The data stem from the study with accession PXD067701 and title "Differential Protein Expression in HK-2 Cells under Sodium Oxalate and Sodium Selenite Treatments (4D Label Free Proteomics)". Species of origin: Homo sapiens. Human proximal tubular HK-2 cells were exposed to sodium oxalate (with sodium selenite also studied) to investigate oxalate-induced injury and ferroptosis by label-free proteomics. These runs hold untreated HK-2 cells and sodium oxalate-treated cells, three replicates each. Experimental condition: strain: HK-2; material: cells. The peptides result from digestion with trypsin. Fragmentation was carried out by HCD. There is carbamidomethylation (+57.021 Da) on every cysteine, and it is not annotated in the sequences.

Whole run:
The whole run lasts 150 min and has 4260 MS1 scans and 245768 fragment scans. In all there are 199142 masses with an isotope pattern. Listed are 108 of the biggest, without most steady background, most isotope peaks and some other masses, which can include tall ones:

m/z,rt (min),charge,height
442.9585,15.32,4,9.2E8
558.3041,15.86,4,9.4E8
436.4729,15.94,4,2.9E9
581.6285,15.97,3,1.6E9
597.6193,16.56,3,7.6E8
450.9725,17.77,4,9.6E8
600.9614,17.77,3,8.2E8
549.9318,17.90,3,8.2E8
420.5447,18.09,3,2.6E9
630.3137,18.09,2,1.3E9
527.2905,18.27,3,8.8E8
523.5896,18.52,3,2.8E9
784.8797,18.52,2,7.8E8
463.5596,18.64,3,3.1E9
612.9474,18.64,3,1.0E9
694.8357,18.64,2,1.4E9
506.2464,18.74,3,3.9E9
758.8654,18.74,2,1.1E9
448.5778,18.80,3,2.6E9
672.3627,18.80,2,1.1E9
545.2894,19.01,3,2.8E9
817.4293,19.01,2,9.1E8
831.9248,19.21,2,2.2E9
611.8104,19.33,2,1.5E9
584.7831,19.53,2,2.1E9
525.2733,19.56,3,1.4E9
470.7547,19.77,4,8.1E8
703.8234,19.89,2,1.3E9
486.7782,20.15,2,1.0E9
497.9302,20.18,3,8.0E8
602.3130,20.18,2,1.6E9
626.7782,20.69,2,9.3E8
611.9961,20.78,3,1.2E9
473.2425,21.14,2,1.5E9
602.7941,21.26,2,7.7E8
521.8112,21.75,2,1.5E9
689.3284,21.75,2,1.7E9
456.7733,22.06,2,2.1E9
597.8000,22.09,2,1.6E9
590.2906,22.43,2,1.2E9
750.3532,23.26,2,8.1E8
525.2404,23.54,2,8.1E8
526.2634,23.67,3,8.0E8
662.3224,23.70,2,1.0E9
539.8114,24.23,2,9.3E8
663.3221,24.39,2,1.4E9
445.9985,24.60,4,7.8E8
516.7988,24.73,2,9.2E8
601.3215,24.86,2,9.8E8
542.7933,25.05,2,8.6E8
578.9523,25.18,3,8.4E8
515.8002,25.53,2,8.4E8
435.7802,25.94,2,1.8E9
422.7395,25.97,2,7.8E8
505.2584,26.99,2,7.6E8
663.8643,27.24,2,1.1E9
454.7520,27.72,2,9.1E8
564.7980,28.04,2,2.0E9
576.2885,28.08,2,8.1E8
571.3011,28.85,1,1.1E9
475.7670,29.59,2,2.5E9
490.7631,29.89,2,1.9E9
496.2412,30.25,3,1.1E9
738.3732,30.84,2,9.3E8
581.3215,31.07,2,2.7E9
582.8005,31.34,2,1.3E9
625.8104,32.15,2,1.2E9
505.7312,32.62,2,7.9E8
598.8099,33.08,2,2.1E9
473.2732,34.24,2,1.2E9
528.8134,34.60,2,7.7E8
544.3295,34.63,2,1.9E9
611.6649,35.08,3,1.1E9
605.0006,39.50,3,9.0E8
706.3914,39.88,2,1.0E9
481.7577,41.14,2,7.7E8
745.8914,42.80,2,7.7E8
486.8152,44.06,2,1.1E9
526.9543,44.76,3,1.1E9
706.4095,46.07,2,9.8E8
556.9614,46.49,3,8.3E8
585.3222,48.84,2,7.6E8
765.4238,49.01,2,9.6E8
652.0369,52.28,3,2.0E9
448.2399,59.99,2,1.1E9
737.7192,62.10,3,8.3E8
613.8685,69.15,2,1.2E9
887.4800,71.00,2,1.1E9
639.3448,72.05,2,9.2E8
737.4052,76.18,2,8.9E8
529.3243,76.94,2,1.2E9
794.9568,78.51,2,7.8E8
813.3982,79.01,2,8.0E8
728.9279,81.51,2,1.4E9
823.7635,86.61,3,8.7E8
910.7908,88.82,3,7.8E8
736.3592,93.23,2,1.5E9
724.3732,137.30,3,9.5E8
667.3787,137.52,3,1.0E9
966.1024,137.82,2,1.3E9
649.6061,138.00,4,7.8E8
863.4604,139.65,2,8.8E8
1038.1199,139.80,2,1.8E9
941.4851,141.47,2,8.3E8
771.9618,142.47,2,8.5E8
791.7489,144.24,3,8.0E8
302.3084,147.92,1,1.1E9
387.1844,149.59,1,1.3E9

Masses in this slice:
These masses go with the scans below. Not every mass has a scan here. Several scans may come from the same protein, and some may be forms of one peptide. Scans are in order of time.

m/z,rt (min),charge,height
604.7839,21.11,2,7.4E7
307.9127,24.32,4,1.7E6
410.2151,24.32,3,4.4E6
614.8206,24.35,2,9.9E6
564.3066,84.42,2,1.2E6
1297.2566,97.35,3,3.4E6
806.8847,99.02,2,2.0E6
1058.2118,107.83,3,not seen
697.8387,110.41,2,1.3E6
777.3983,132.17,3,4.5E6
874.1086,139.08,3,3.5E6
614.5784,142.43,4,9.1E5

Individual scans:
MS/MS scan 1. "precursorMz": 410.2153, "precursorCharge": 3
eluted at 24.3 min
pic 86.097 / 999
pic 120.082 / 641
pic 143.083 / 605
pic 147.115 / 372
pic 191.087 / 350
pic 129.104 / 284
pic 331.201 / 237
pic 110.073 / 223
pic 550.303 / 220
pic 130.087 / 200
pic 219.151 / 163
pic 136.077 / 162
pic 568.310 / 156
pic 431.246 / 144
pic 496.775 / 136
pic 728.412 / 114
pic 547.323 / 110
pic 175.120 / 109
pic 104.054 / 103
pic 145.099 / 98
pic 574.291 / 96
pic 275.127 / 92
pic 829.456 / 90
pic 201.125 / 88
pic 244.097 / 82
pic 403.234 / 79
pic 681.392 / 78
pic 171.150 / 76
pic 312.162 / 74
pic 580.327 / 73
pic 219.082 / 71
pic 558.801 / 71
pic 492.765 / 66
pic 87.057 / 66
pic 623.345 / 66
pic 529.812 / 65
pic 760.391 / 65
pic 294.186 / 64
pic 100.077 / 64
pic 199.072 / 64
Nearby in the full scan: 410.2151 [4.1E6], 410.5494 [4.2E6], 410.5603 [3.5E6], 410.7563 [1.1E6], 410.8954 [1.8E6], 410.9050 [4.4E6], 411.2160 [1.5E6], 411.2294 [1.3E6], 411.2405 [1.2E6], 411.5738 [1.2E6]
Possible peptides:
1. SMESLIHHFK (prob. 0.99)
Source protein: NADH dehydrogenase [ubiquinone] iron-sulfur protein 2, mitochondrial (NDUFS2, O75306)
Fragment matches:
pic 86.097 / 999 [imm. L/I]
pic 120.082 / 641 [imm. F]
pic 143.083 / 605 [none]
pic 147.115 / 372 [y1]
pic 191.087 / 350 [a2]
pic 129.104 / 284 [y1-H2O]
pic 331.201 / 237 [none]
pic 110.073 / 223 [imm. H]
pic 550.303 / 220 [none]
pic 130.087 / 200 [y1-NH3]
pic 219.151 / 163 [none]
pic 136.077 / 162 [none]
pic 568.310 / 156 [y4]
pic 431.246 / 144 [y3]
pic 496.775 / 136 [y8-H2O++]
pic 728.412 / 114 [none]
pic 547.323 / 110 [none]
pic 175.120 / 109 [none]
pic 104.054 / 103 [imm. M]
pic 145.099 / 98 [none]
pic 574.291 / 96 [none]
pic 275.127 / 92 [internal HH]
pic 829.456 / 90 [none]
pic 201.125 / 88 [internal SL]
pic 244.097 / 82 [none]
pic 403.234 / 79 [none]
pic 681.392 / 78 [y5]
pic 171.150 / 76 [none]
pic 312.162 / 74 [none]
pic 580.327 / 73 [none]
pic 219.082 / 71 [b2]
pic 558.801 / 71 [none]
pic 492.765 / 66 [none]
pic 87.057 / 66 [none]
pic 623.345 / 66 [none]
pic 529.812 / 65 [none]
pic 760.391 / 65 [none]
pic 294.186 / 64 [y2]
pic 100.077 / 64 [none]
pic 199.072 / 64 [none]

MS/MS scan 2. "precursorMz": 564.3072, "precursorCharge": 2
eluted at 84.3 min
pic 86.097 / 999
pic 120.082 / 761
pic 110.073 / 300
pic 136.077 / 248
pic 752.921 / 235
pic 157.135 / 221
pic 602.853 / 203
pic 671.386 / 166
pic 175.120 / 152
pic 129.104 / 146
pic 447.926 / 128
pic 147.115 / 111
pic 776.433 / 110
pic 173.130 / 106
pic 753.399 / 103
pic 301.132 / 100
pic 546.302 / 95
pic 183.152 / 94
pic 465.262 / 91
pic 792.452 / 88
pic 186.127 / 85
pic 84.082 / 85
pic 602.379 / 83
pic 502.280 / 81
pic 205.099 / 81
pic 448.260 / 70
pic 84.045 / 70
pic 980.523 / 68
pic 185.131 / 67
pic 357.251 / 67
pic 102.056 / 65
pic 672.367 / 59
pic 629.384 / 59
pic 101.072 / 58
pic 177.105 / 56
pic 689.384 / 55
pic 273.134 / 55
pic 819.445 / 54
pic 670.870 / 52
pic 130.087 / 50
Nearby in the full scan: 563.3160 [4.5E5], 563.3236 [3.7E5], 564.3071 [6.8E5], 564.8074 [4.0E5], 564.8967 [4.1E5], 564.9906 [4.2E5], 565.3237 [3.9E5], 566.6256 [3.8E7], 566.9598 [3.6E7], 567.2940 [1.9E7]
Possible peptides:
1. FGFSFNAPLK (prob. 0.75)
Source protein: E3 SUMO-protein ligase RanBP2 (RANBP2, P49792) (or a close relative), if the peptide is right
Fragment matches:
pic 86.097 / 999 [imm. L/I]
pic 120.082 / 761 [imm. F]
pic 110.073 / 300 [none]
pic 136.077 / 248 [none]
pic 752.921 / 235 [none]
pic 157.135 / 221 [none]
pic 602.853 / 203 [none]
pic 671.386 / 166 [none]
pic 175.120 / 152 [none]
pic 129.104 / 146 [y1-H2O]
pic 447.926 / 128 [none]
pic 147.115 / 111 [y1]
pic 776.433 / 110 [y7]
pic 173.130 / 106 [none]
pic 753.399 / 103 [none]
pic 301.132 / 100 [none]
pic 546.302 / 95 [none]
pic 183.152 / 94 [none]
pic 465.262 / 91 [none]
pic 792.452 / 88 [none]
pic 186.127 / 85 [none]
pic 84.082 / 85 [imm. K-NH3]
pic 602.379 / 83 [none]
pic 502.280 / 81 [none]
pic 205.099 / 81 [b2]
pic 448.260 / 70 [none]
pic 84.045 / 70 [none]
pic 980.523 / 68 [y9]
pic 185.131 / 67 [none]
pic 357.251 / 67 [y3]
pic 102.056 / 65 [none]
pic 672.367 / 59 [none]
pic 629.384 / 59 [none]
pic 101.072 / 58 [none]
pic 177.105 / 56 [a2]
pic 689.384 / 55 [none]
pic 273.134 / 55 [none]
pic 819.445 / 54 [none]
pic 670.870 / 52 [none]
pic 130.087 / 50 [y1-NH3]

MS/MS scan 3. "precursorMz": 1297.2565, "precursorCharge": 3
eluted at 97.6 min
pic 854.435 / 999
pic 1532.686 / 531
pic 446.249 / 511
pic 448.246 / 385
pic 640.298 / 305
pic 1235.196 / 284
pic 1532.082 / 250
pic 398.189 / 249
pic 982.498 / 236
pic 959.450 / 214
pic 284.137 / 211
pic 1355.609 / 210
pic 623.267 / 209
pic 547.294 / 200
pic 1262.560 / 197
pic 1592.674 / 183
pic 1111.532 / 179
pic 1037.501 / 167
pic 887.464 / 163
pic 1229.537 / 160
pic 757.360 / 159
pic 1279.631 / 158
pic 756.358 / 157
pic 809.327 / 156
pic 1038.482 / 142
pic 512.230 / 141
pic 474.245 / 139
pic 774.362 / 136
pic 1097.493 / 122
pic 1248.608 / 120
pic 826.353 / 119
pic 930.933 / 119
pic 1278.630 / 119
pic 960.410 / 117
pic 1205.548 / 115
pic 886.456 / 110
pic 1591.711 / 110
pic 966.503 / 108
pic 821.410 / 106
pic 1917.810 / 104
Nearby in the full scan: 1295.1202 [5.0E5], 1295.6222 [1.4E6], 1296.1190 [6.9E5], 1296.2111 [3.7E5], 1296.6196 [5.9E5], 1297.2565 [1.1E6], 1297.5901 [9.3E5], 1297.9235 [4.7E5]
Possible peptides:
1. DAPWNNQPDAAWNSQ[Deamidated]FEGPWNSQHEQPPWGGGQR (prob. 0.65)
2. DAPWNNQPDAAWN[Deamidated]SQFEGPWNSQHEQPPWGGGQR (prob. 0.20)
Source protein: Calcium homeostasis endoplasmic reticulum protein (CHERP, Q8IWX8)
Fragment matches (first sequence):
pic 854.435 / 999 [y8]
pic 1532.686 / 531 [y27++]
pic 446.249 / 511 [none]
pic 448.246 / 385 [none]
pic 640.298 / 305 [none]
pic 1235.196 / 284 [none]
pic 1532.082 / 250 [none]
pic 398.189 / 249 [none]
pic 982.498 / 236 [y9]
pic 959.450 / 214 [y17++]
pic 284.137 / 211 [none]
pic 1355.609 / 210 [y23++]
pic 623.267 / 209 [none]
pic 547.294 / 200 [none]
pic 1262.560 / 197 [y22++]
pic 1592.674 / 183 [none]
pic 1111.532 / 179 [y10]
pic 1037.501 / 167 [none]
pic 887.464 / 163 [none]
pic 1229.537 / 160 [none]
pic 757.360 / 159 [none]
pic 1279.631 / 158 [none]
pic 756.358 / 157 [none]
pic 809.327 / 156 [b7-NH3]
pic 1038.482 / 142 [none]
pic 512.230 / 141 [internal PWNN]
pic 474.245 / 139 [y5]
pic 774.362 / 136 [none]
pic 1097.493 / 122 [y19++]
pic 1248.608 / 120 [y11]
pic 826.353 / 119 [b7]
pic 930.933 / 119 [y16++]
pic 1278.630 / 119 [none]
pic 960.410 / 117 [none]
pic 1205.548 / 115 [y21++]
pic 886.456 / 110 [none]
pic 1591.711 / 110 [none]
pic 966.503 / 108 [none]
pic 821.410 / 106 [none]
pic 1917.810 / 104 [none]

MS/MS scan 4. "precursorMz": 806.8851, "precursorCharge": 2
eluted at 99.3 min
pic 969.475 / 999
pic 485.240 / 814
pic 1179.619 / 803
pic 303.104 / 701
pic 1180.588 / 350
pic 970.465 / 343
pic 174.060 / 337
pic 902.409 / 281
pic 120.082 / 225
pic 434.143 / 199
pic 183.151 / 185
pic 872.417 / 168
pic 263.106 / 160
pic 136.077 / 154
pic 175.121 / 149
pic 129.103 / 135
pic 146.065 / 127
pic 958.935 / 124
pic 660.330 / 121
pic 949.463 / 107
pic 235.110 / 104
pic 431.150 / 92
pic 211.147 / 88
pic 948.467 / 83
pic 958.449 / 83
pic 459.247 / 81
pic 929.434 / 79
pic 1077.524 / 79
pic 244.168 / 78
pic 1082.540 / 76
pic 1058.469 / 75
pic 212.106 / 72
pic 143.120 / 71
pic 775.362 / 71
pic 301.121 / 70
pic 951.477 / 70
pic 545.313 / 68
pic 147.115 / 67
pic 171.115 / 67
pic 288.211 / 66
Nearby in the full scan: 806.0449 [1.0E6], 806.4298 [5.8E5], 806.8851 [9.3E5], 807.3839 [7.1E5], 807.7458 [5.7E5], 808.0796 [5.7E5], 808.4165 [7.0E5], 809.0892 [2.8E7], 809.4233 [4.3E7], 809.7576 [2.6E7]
Possible peptides:
1. [Acetyl]-MEMPLPPDDQELR (prob. 0.99)
Source protein: Calcium homeostasis endoplasmic reticulum protein (CHERP, Q8IWX8)
Fragment matches:
pic 969.475 / 999 [y8]
pic 485.240 / 814 [y8++]
pic 1179.619 / 803 [y10]
pic 303.104 / 701 [b2]
pic 1180.588 / 350 [none]
pic 970.465 / 343 [none]
pic 174.060 / 337 [b1]
pic 902.409 / 281 [none]
pic 120.082 / 225 [none]
pic 434.143 / 199 [b3]
pic 183.151 / 185 [internal PL-CO]
pic 872.417 / 168 [y7]
pic 263.106 / 160 [none]
pic 136.077 / 154 [none]
pic 175.121 / 149 [y1]
pic 129.103 / 135 [none]
pic 146.065 / 127 [a1]
pic 958.935 / 124 [none]
pic 660.330 / 121 [y5]
pic 949.463 / 107 [none]
pic 235.110 / 104 [none]
pic 431.150 / 92 [none]
pic 211.147 / 88 [internal PL]
pic 948.467 / 83 [none]
pic 958.449 / 83 [none]
pic 459.247 / 81 [none]
pic 929.434 / 79 [none]
pic 1077.524 / 79 [none]
pic 244.168 / 78 [none]
pic 1082.540 / 76 [y9]
pic 1058.469 / 75 [none]
pic 212.106 / 72 [none]
pic 143.120 / 71 [none]
pic 775.362 / 71 [y6]
pic 301.121 / 70 [none]
pic 951.477 / 70 [y8-H2O]
pic 545.313 / 68 [y4]
pic 147.115 / 67 [none]
pic 171.115 / 67 [none]
pic 288.211 / 66 [y2]

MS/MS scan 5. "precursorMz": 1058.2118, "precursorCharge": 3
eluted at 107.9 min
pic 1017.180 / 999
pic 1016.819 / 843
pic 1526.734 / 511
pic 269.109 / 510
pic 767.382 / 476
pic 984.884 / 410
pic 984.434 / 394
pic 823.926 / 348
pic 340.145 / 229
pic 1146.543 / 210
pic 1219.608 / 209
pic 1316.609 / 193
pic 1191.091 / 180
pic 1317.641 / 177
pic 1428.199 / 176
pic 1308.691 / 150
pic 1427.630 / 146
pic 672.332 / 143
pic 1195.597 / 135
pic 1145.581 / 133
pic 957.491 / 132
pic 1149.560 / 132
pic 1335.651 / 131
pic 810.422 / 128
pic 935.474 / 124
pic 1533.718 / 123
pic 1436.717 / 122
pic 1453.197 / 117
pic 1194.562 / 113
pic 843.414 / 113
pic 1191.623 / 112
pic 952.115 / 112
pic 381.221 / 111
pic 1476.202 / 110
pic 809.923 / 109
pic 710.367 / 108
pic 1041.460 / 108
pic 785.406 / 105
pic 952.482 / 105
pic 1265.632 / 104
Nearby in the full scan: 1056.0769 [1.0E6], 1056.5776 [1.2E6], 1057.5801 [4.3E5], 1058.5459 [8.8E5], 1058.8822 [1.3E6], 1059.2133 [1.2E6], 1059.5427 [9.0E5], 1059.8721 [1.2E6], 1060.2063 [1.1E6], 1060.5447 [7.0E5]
Possible peptides:
1. MHAAYIRPGGVHQDLPLGLMDDIYQFSK (prob. 0.90)
Source protein: NADH dehydrogenase [ubiquinone] iron-sulfur protein 2, mitochondrial (NDUFS2, O75306)
Fragment matches:
pic 1017.180 / 999 [none]
pic 1016.819 / 843 [none]
pic 1526.734 / 511 [y13]
pic 269.109 / 510 [b2]
pic 767.382 / 476 [b14++]
pic 984.884 / 410 [none]
pic 984.434 / 394 [none]
pic 823.926 / 348 [b15++]
pic 340.145 / 229 [b3]
pic 1146.543 / 210 [none]
pic 1219.608 / 209 [none]
pic 1316.609 / 193 [y11]
pic 1191.091 / 180 [none]
pic 1317.641 / 177 [none]
pic 1428.199 / 176 [none]
pic 1308.691 / 150 [none]
pic 1427.630 / 146 [none]
pic 672.332 / 143 [y5]
pic 1195.597 / 135 [none]
pic 1145.581 / 133 [none]
pic 957.491 / 132 [b18++]
pic 1149.560 / 132 [none]
pic 1335.651 / 131 [none]
pic 810.422 / 128 [none]
pic 935.474 / 124 [none]
pic 1533.718 / 123 [b14]
pic 1436.717 / 122 [none]
pic 1453.197 / 117 [none]
pic 1194.562 / 113 [b22++]
pic 843.414 / 113 [b7]
pic 1191.623 / 112 [none]
pic 952.115 / 112 [none]
pic 381.221 / 111 [none]
pic 1476.202 / 110 [none]
pic 809.923 / 109 [none]
pic 710.367 / 108 [none]
pic 1041.460 / 108 [none]
pic 785.406 / 105 [y6]
pic 952.482 / 105 [none]
pic 1265.632 / 104 [none]

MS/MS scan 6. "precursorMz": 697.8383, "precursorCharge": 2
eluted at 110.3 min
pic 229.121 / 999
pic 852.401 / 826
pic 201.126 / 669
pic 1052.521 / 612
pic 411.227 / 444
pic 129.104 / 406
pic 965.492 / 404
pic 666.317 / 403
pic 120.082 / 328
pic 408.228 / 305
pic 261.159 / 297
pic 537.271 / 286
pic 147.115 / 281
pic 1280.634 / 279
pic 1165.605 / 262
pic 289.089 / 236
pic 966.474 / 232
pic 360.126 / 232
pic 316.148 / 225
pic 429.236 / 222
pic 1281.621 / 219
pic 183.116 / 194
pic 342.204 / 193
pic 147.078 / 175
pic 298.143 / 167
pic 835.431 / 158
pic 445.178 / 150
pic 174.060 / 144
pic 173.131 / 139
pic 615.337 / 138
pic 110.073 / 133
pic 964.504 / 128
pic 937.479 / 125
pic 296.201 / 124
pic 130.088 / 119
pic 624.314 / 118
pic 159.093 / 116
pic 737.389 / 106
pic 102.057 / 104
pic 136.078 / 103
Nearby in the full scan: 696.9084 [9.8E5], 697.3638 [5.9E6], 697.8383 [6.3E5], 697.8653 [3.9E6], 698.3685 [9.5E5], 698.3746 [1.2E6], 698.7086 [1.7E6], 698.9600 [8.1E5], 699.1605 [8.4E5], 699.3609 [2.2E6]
Possible peptides:
1. [Acetyl]-MDAAEVEFLAEK (prob. 0.90)
Source protein: DNA replication complex GINS protein PSF2 (GINS2, Q9Y248)
Fragment matches:
pic 229.121 / 999 [none]
pic 852.401 / 826 [none]
pic 201.126 / 669 [none]
pic 1052.521 / 612 [none]
pic 411.227 / 444 [none]
pic 129.104 / 406 [y1-H2O]
pic 965.492 / 404 [none]
pic 666.317 / 403 [none]
pic 120.082 / 328 [imm. F]
pic 408.228 / 305 [none]
pic 261.159 / 297 [none]
pic 537.271 / 286 [none]
pic 147.115 / 281 [y1]
pic 1280.634 / 279 [none]
pic 1165.605 / 262 [none]
pic 289.089 / 236 [b2]
pic 966.474 / 232 [none]
pic 360.126 / 232 [b3]
pic 316.148 / 225 [none]
pic 429.236 / 222 [none]
pic 1281.621 / 219 [none]
pic 183.116 / 194 [none]
pic 342.204 / 193 [none]
pic 147.078 / 175 [none]
pic 298.143 / 167 [none]
pic 835.431 / 158 [none]
pic 445.178 / 150 [none]
pic 174.060 / 144 [b1]
pic 173.131 / 139 [none]
pic 615.337 / 138 [none]
pic 110.073 / 133 [none]
pic 964.504 / 128 [y8]
pic 937.479 / 125 [none]
pic 296.201 / 124 [none]
pic 130.088 / 119 [y1-NH3]
pic 624.314 / 118 [none]
pic 159.093 / 116 [none]
pic 737.389 / 106 [none]
pic 102.057 / 104 [imm. E]
pic 136.078 / 103 [none]

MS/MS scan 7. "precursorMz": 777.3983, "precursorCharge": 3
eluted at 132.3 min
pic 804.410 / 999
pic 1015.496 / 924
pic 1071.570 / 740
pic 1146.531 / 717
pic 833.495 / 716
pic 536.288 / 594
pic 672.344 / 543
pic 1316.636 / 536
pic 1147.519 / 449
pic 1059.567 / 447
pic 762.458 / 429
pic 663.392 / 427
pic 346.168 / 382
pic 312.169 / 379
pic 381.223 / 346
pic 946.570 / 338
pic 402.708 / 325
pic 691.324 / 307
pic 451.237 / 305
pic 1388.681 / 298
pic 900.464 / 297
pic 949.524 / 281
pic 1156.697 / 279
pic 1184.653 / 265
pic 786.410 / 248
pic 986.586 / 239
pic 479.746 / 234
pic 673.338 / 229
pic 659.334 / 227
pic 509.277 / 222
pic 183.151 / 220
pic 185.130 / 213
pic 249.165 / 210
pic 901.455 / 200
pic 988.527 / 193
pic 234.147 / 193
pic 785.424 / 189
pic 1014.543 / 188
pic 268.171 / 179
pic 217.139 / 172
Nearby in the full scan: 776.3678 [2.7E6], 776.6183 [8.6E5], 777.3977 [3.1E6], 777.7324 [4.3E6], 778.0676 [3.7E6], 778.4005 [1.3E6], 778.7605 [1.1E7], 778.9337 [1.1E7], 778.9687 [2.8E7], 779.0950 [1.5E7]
Compared with scan 5, this peptide measures about 842.44 Da lighter. Shared peaks include scan 5's y5, y6 and y11. Moved by the same mass, divided by the ion's charge: scan 5's b14++ to 346.168 (b7++ here), b15++ to 402.708 (b8++ here).
Possible peptides:
1. PGGVHQDLPLGLMDDIYQFSK (prob. 0.99)
Source protein: NADH dehydrogenase [ubiquinone] iron-sulfur protein 2, mitochondrial (NDUFS2, O75306)
Fragment matches:
pic 804.410 / 999 [b8]
pic 1015.496 / 924 [y8]
pic 1071.570 / 740 [b11]
pic 1146.531 / 717 [y9]
pic 833.495 / 716 [none]
pic 536.288 / 594 [b11++]
pic 672.344 / 543 [y5]
pic 1316.636 / 536 [y11]
pic 1147.519 / 449 [none]
pic 1059.567 / 447 [none]
pic 762.458 / 429 [none]
pic 663.392 / 427 [none]
pic 346.168 / 382 [b7++]
pic 312.169 / 379 [none]
pic 381.223 / 346 [y3]
pic 946.570 / 338 [none]
pic 402.708 / 325 [b8++]
pic 691.324 / 307 [b7]
pic 451.237 / 305 [b9++]
pic 1388.681 / 298 [none]
pic 900.464 / 297 [y7]
pic 949.524 / 281 [none]
pic 1156.697 / 279 [none]
pic 1184.653 / 265 [b12]
pic 786.410 / 248 [none]
pic 986.586 / 239 [none]
pic 479.746 / 234 [none]
pic 673.338 / 229 [none]
pic 659.334 / 227 [none]
pic 509.277 / 222 [y4]
pic 183.151 / 220 [none]
pic 185.130 / 213 [none]
pic 249.165 / 210 [none]
pic 901.455 / 200 [b9]
pic 988.527 / 193 [none]
pic 234.147 / 193 [y2]
pic 785.424 / 189 [y6]
pic 1014.543 / 188 [b10]
pic 268.171 / 179 [internal PLG]
pic 217.139 / 172 [none]

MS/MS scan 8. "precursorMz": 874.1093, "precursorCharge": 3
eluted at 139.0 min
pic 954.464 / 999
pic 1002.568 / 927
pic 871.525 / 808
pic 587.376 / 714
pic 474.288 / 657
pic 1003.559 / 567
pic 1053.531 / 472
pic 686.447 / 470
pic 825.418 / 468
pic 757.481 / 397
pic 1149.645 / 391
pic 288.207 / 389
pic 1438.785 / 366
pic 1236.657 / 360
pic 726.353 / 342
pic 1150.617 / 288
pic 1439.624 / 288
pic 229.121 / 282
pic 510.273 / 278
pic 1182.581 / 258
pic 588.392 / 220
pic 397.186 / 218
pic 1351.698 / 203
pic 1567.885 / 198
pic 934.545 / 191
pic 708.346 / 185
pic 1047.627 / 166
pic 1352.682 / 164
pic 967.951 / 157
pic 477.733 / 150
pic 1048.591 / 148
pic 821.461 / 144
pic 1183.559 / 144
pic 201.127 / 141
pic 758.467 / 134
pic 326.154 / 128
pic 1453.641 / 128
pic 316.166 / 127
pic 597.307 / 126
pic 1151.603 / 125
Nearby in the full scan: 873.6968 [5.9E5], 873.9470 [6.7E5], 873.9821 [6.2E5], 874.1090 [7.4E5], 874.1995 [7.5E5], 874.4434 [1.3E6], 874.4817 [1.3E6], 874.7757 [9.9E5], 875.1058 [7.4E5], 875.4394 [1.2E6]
Possible peptides:
1. STHALSEVEVESDSFMNAVLWLR (prob. 0.99)
Source protein: Acylamino-acid-releasing enzyme (APEH, P13798)
Fragment matches:
pic 954.464 / 999 [b9]
pic 1002.568 / 927 [y8]
pic 871.525 / 808 [y7]
pic 587.376 / 714 [y4]
pic 474.288 / 657 [y3]
pic 1003.559 / 567 [none]
pic 1053.531 / 472 [b10]
pic 686.447 / 470 [y5]
pic 825.418 / 468 [b8]
pic 757.481 / 397 [y6]
pic 1149.645 / 391 [y9]
pic 288.207 / 389 [y2]
pic 1438.785 / 366 [none]
pic 1236.657 / 360 [y10]
pic 726.353 / 342 [b7]
pic 1150.617 / 288 [none]
pic 1439.624 / 288 [none]
pic 229.121 / 282 [internal EV]
pic 510.273 / 278 [b5]
pic 1182.581 / 258 [b11]
pic 588.392 / 220 [none]
pic 397.186 / 218 [b4]
pic 1351.698 / 203 [y11]
pic 1567.885 / 198 [none]
pic 934.545 / 191 [none]
pic 708.346 / 185 [b7-H2O]
pic 1047.627 / 166 [none]
pic 1352.682 / 164 [none]
pic 967.951 / 157 [b18++]
pic 477.733 / 150 [b9++]
pic 1048.591 / 148 [none]
pic 821.461 / 144 [none]
pic 1183.559 / 144 [none]
pic 201.127 / 141 [internal LS]
pic 758.467 / 134 [none]
pic 326.154 / 128 [b3]
pic 1453.641 / 128 [b14-H2O]
pic 316.166 / 127 [none]
pic 597.307 / 126 [b6]
pic 1151.603 / 125 [none]

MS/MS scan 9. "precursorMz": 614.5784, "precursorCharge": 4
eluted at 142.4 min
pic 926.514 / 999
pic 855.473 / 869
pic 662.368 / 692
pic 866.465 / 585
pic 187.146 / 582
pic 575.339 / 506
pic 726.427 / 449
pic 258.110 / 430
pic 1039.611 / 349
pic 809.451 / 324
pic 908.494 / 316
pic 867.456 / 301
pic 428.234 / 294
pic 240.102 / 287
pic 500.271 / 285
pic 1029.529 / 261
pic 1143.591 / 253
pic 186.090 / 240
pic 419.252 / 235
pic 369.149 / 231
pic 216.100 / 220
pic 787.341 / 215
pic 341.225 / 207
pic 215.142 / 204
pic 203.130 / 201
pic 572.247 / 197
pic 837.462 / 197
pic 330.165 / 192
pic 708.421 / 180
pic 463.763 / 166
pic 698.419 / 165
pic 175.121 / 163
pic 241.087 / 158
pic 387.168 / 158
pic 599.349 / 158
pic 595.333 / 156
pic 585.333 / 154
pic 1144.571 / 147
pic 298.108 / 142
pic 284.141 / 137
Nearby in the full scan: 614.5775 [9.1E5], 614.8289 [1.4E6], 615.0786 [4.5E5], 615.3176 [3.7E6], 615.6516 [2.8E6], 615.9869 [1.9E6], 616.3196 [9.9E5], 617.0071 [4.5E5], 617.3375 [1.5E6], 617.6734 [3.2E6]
Possible peptides:
1. TIDIGVVTAEEALNYGFSGVMLR (prob. 0.99)
Source protein: NADH dehydrogenase [ubiquinone] iron-sulfur protein 2, mitochondrial (NDUFS2, O75306)
Fragment matches:
pic 926.514 / 999 [none]
pic 855.473 / 869 [none]
pic 662.368 / 692 [y6]
pic 866.465 / 585 [y8]
pic 187.146 / 582 [a2]
pic 575.339 / 506 [y5]
pic 726.427 / 449 [none]
pic 258.110 / 430 [none]
pic 1039.611 / 349 [none]
pic 809.451 / 324 [y7]
pic 908.494 / 316 [none]
pic 867.456 / 301 [none]
pic 428.234 / 294 [none]
pic 240.102 / 287 [none]
pic 500.271 / 285 [b5]
pic 1029.529 / 261 [y9]
pic 1143.591 / 253 [y10]
pic 186.090 / 240 [none]
pic 419.252 / 235 [y3]
pic 369.149 / 231 [none]
pic 216.100 / 220 [none]
pic 787.341 / 215 [none]
pic 341.225 / 207 [none]
pic 215.142 / 204 [b2]
pic 203.130 / 201 [none]
pic 572.247 / 197 [none]
pic 837.462 / 197 [none]
pic 330.165 / 192 [b3]
pic 708.421 / 180 [none]
pic 463.763 / 166 [none]
pic 698.419 / 165 [b7]
pic 175.121 / 163 [y1]
pic 241.087 / 158 [none]
pic 387.168 / 158 [none]
pic 599.349 / 158 [b6]
pic 595.333 / 156 [none]
pic 585.333 / 154 [none]
pic 1144.571 / 147 [none]
pic 298.108 / 142 [none]
pic 284.141 / 137 [none]

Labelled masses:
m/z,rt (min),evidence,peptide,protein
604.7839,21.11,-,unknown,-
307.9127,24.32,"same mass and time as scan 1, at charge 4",SMESLIHHFK,NDUFS2
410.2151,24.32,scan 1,SMESLIHHFK,NDUFS2
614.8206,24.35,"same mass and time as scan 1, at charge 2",SMESLIHHFK,NDUFS2
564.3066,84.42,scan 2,FGFSFNAPLK (uncertain),"RANBP2 (or a close relative), if the peptide is right"
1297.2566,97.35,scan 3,DAPWNNQPDAAWNSQ[Deamidated]FEGPWNSQHEQPPWGGGQR (site uncertain),CHERP
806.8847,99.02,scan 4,[Acetyl]-MEMPLPPDDQELR,CHERP
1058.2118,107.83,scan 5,MHAAYIRPGGVHQDLPLGLMDDIYQFSK,NDUFS2
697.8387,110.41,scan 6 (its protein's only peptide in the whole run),[Acetyl]-MDAAEVEFLAEK,GINS2 (rests on one peptide)
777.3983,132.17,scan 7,PGGVHQDLPLGLMDDIYQFSK,NDUFS2
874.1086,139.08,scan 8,STHALSEVEVESDSFMNAVLWLR,APEH
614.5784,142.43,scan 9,TIDIGVVTAEEALNYGFSGVMLR,NDUFS2

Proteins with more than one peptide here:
- Scans 1, 5, 7 and 9: 4 peptides of NADH dehydrogenase [ubiquinone] iron-sulfur protein 2, mitochondrial (NDUFS2, O75306). These scans cover residues 222-249, 272-294 and 374-383 of its 463 residues.
- Scans 3 and 4: 2 peptides of Calcium homeostasis endoplasmic reticulum protein (CHERP, Q8IWX8). These scans cover residues 1-13 and 477-510 of its 916 residues.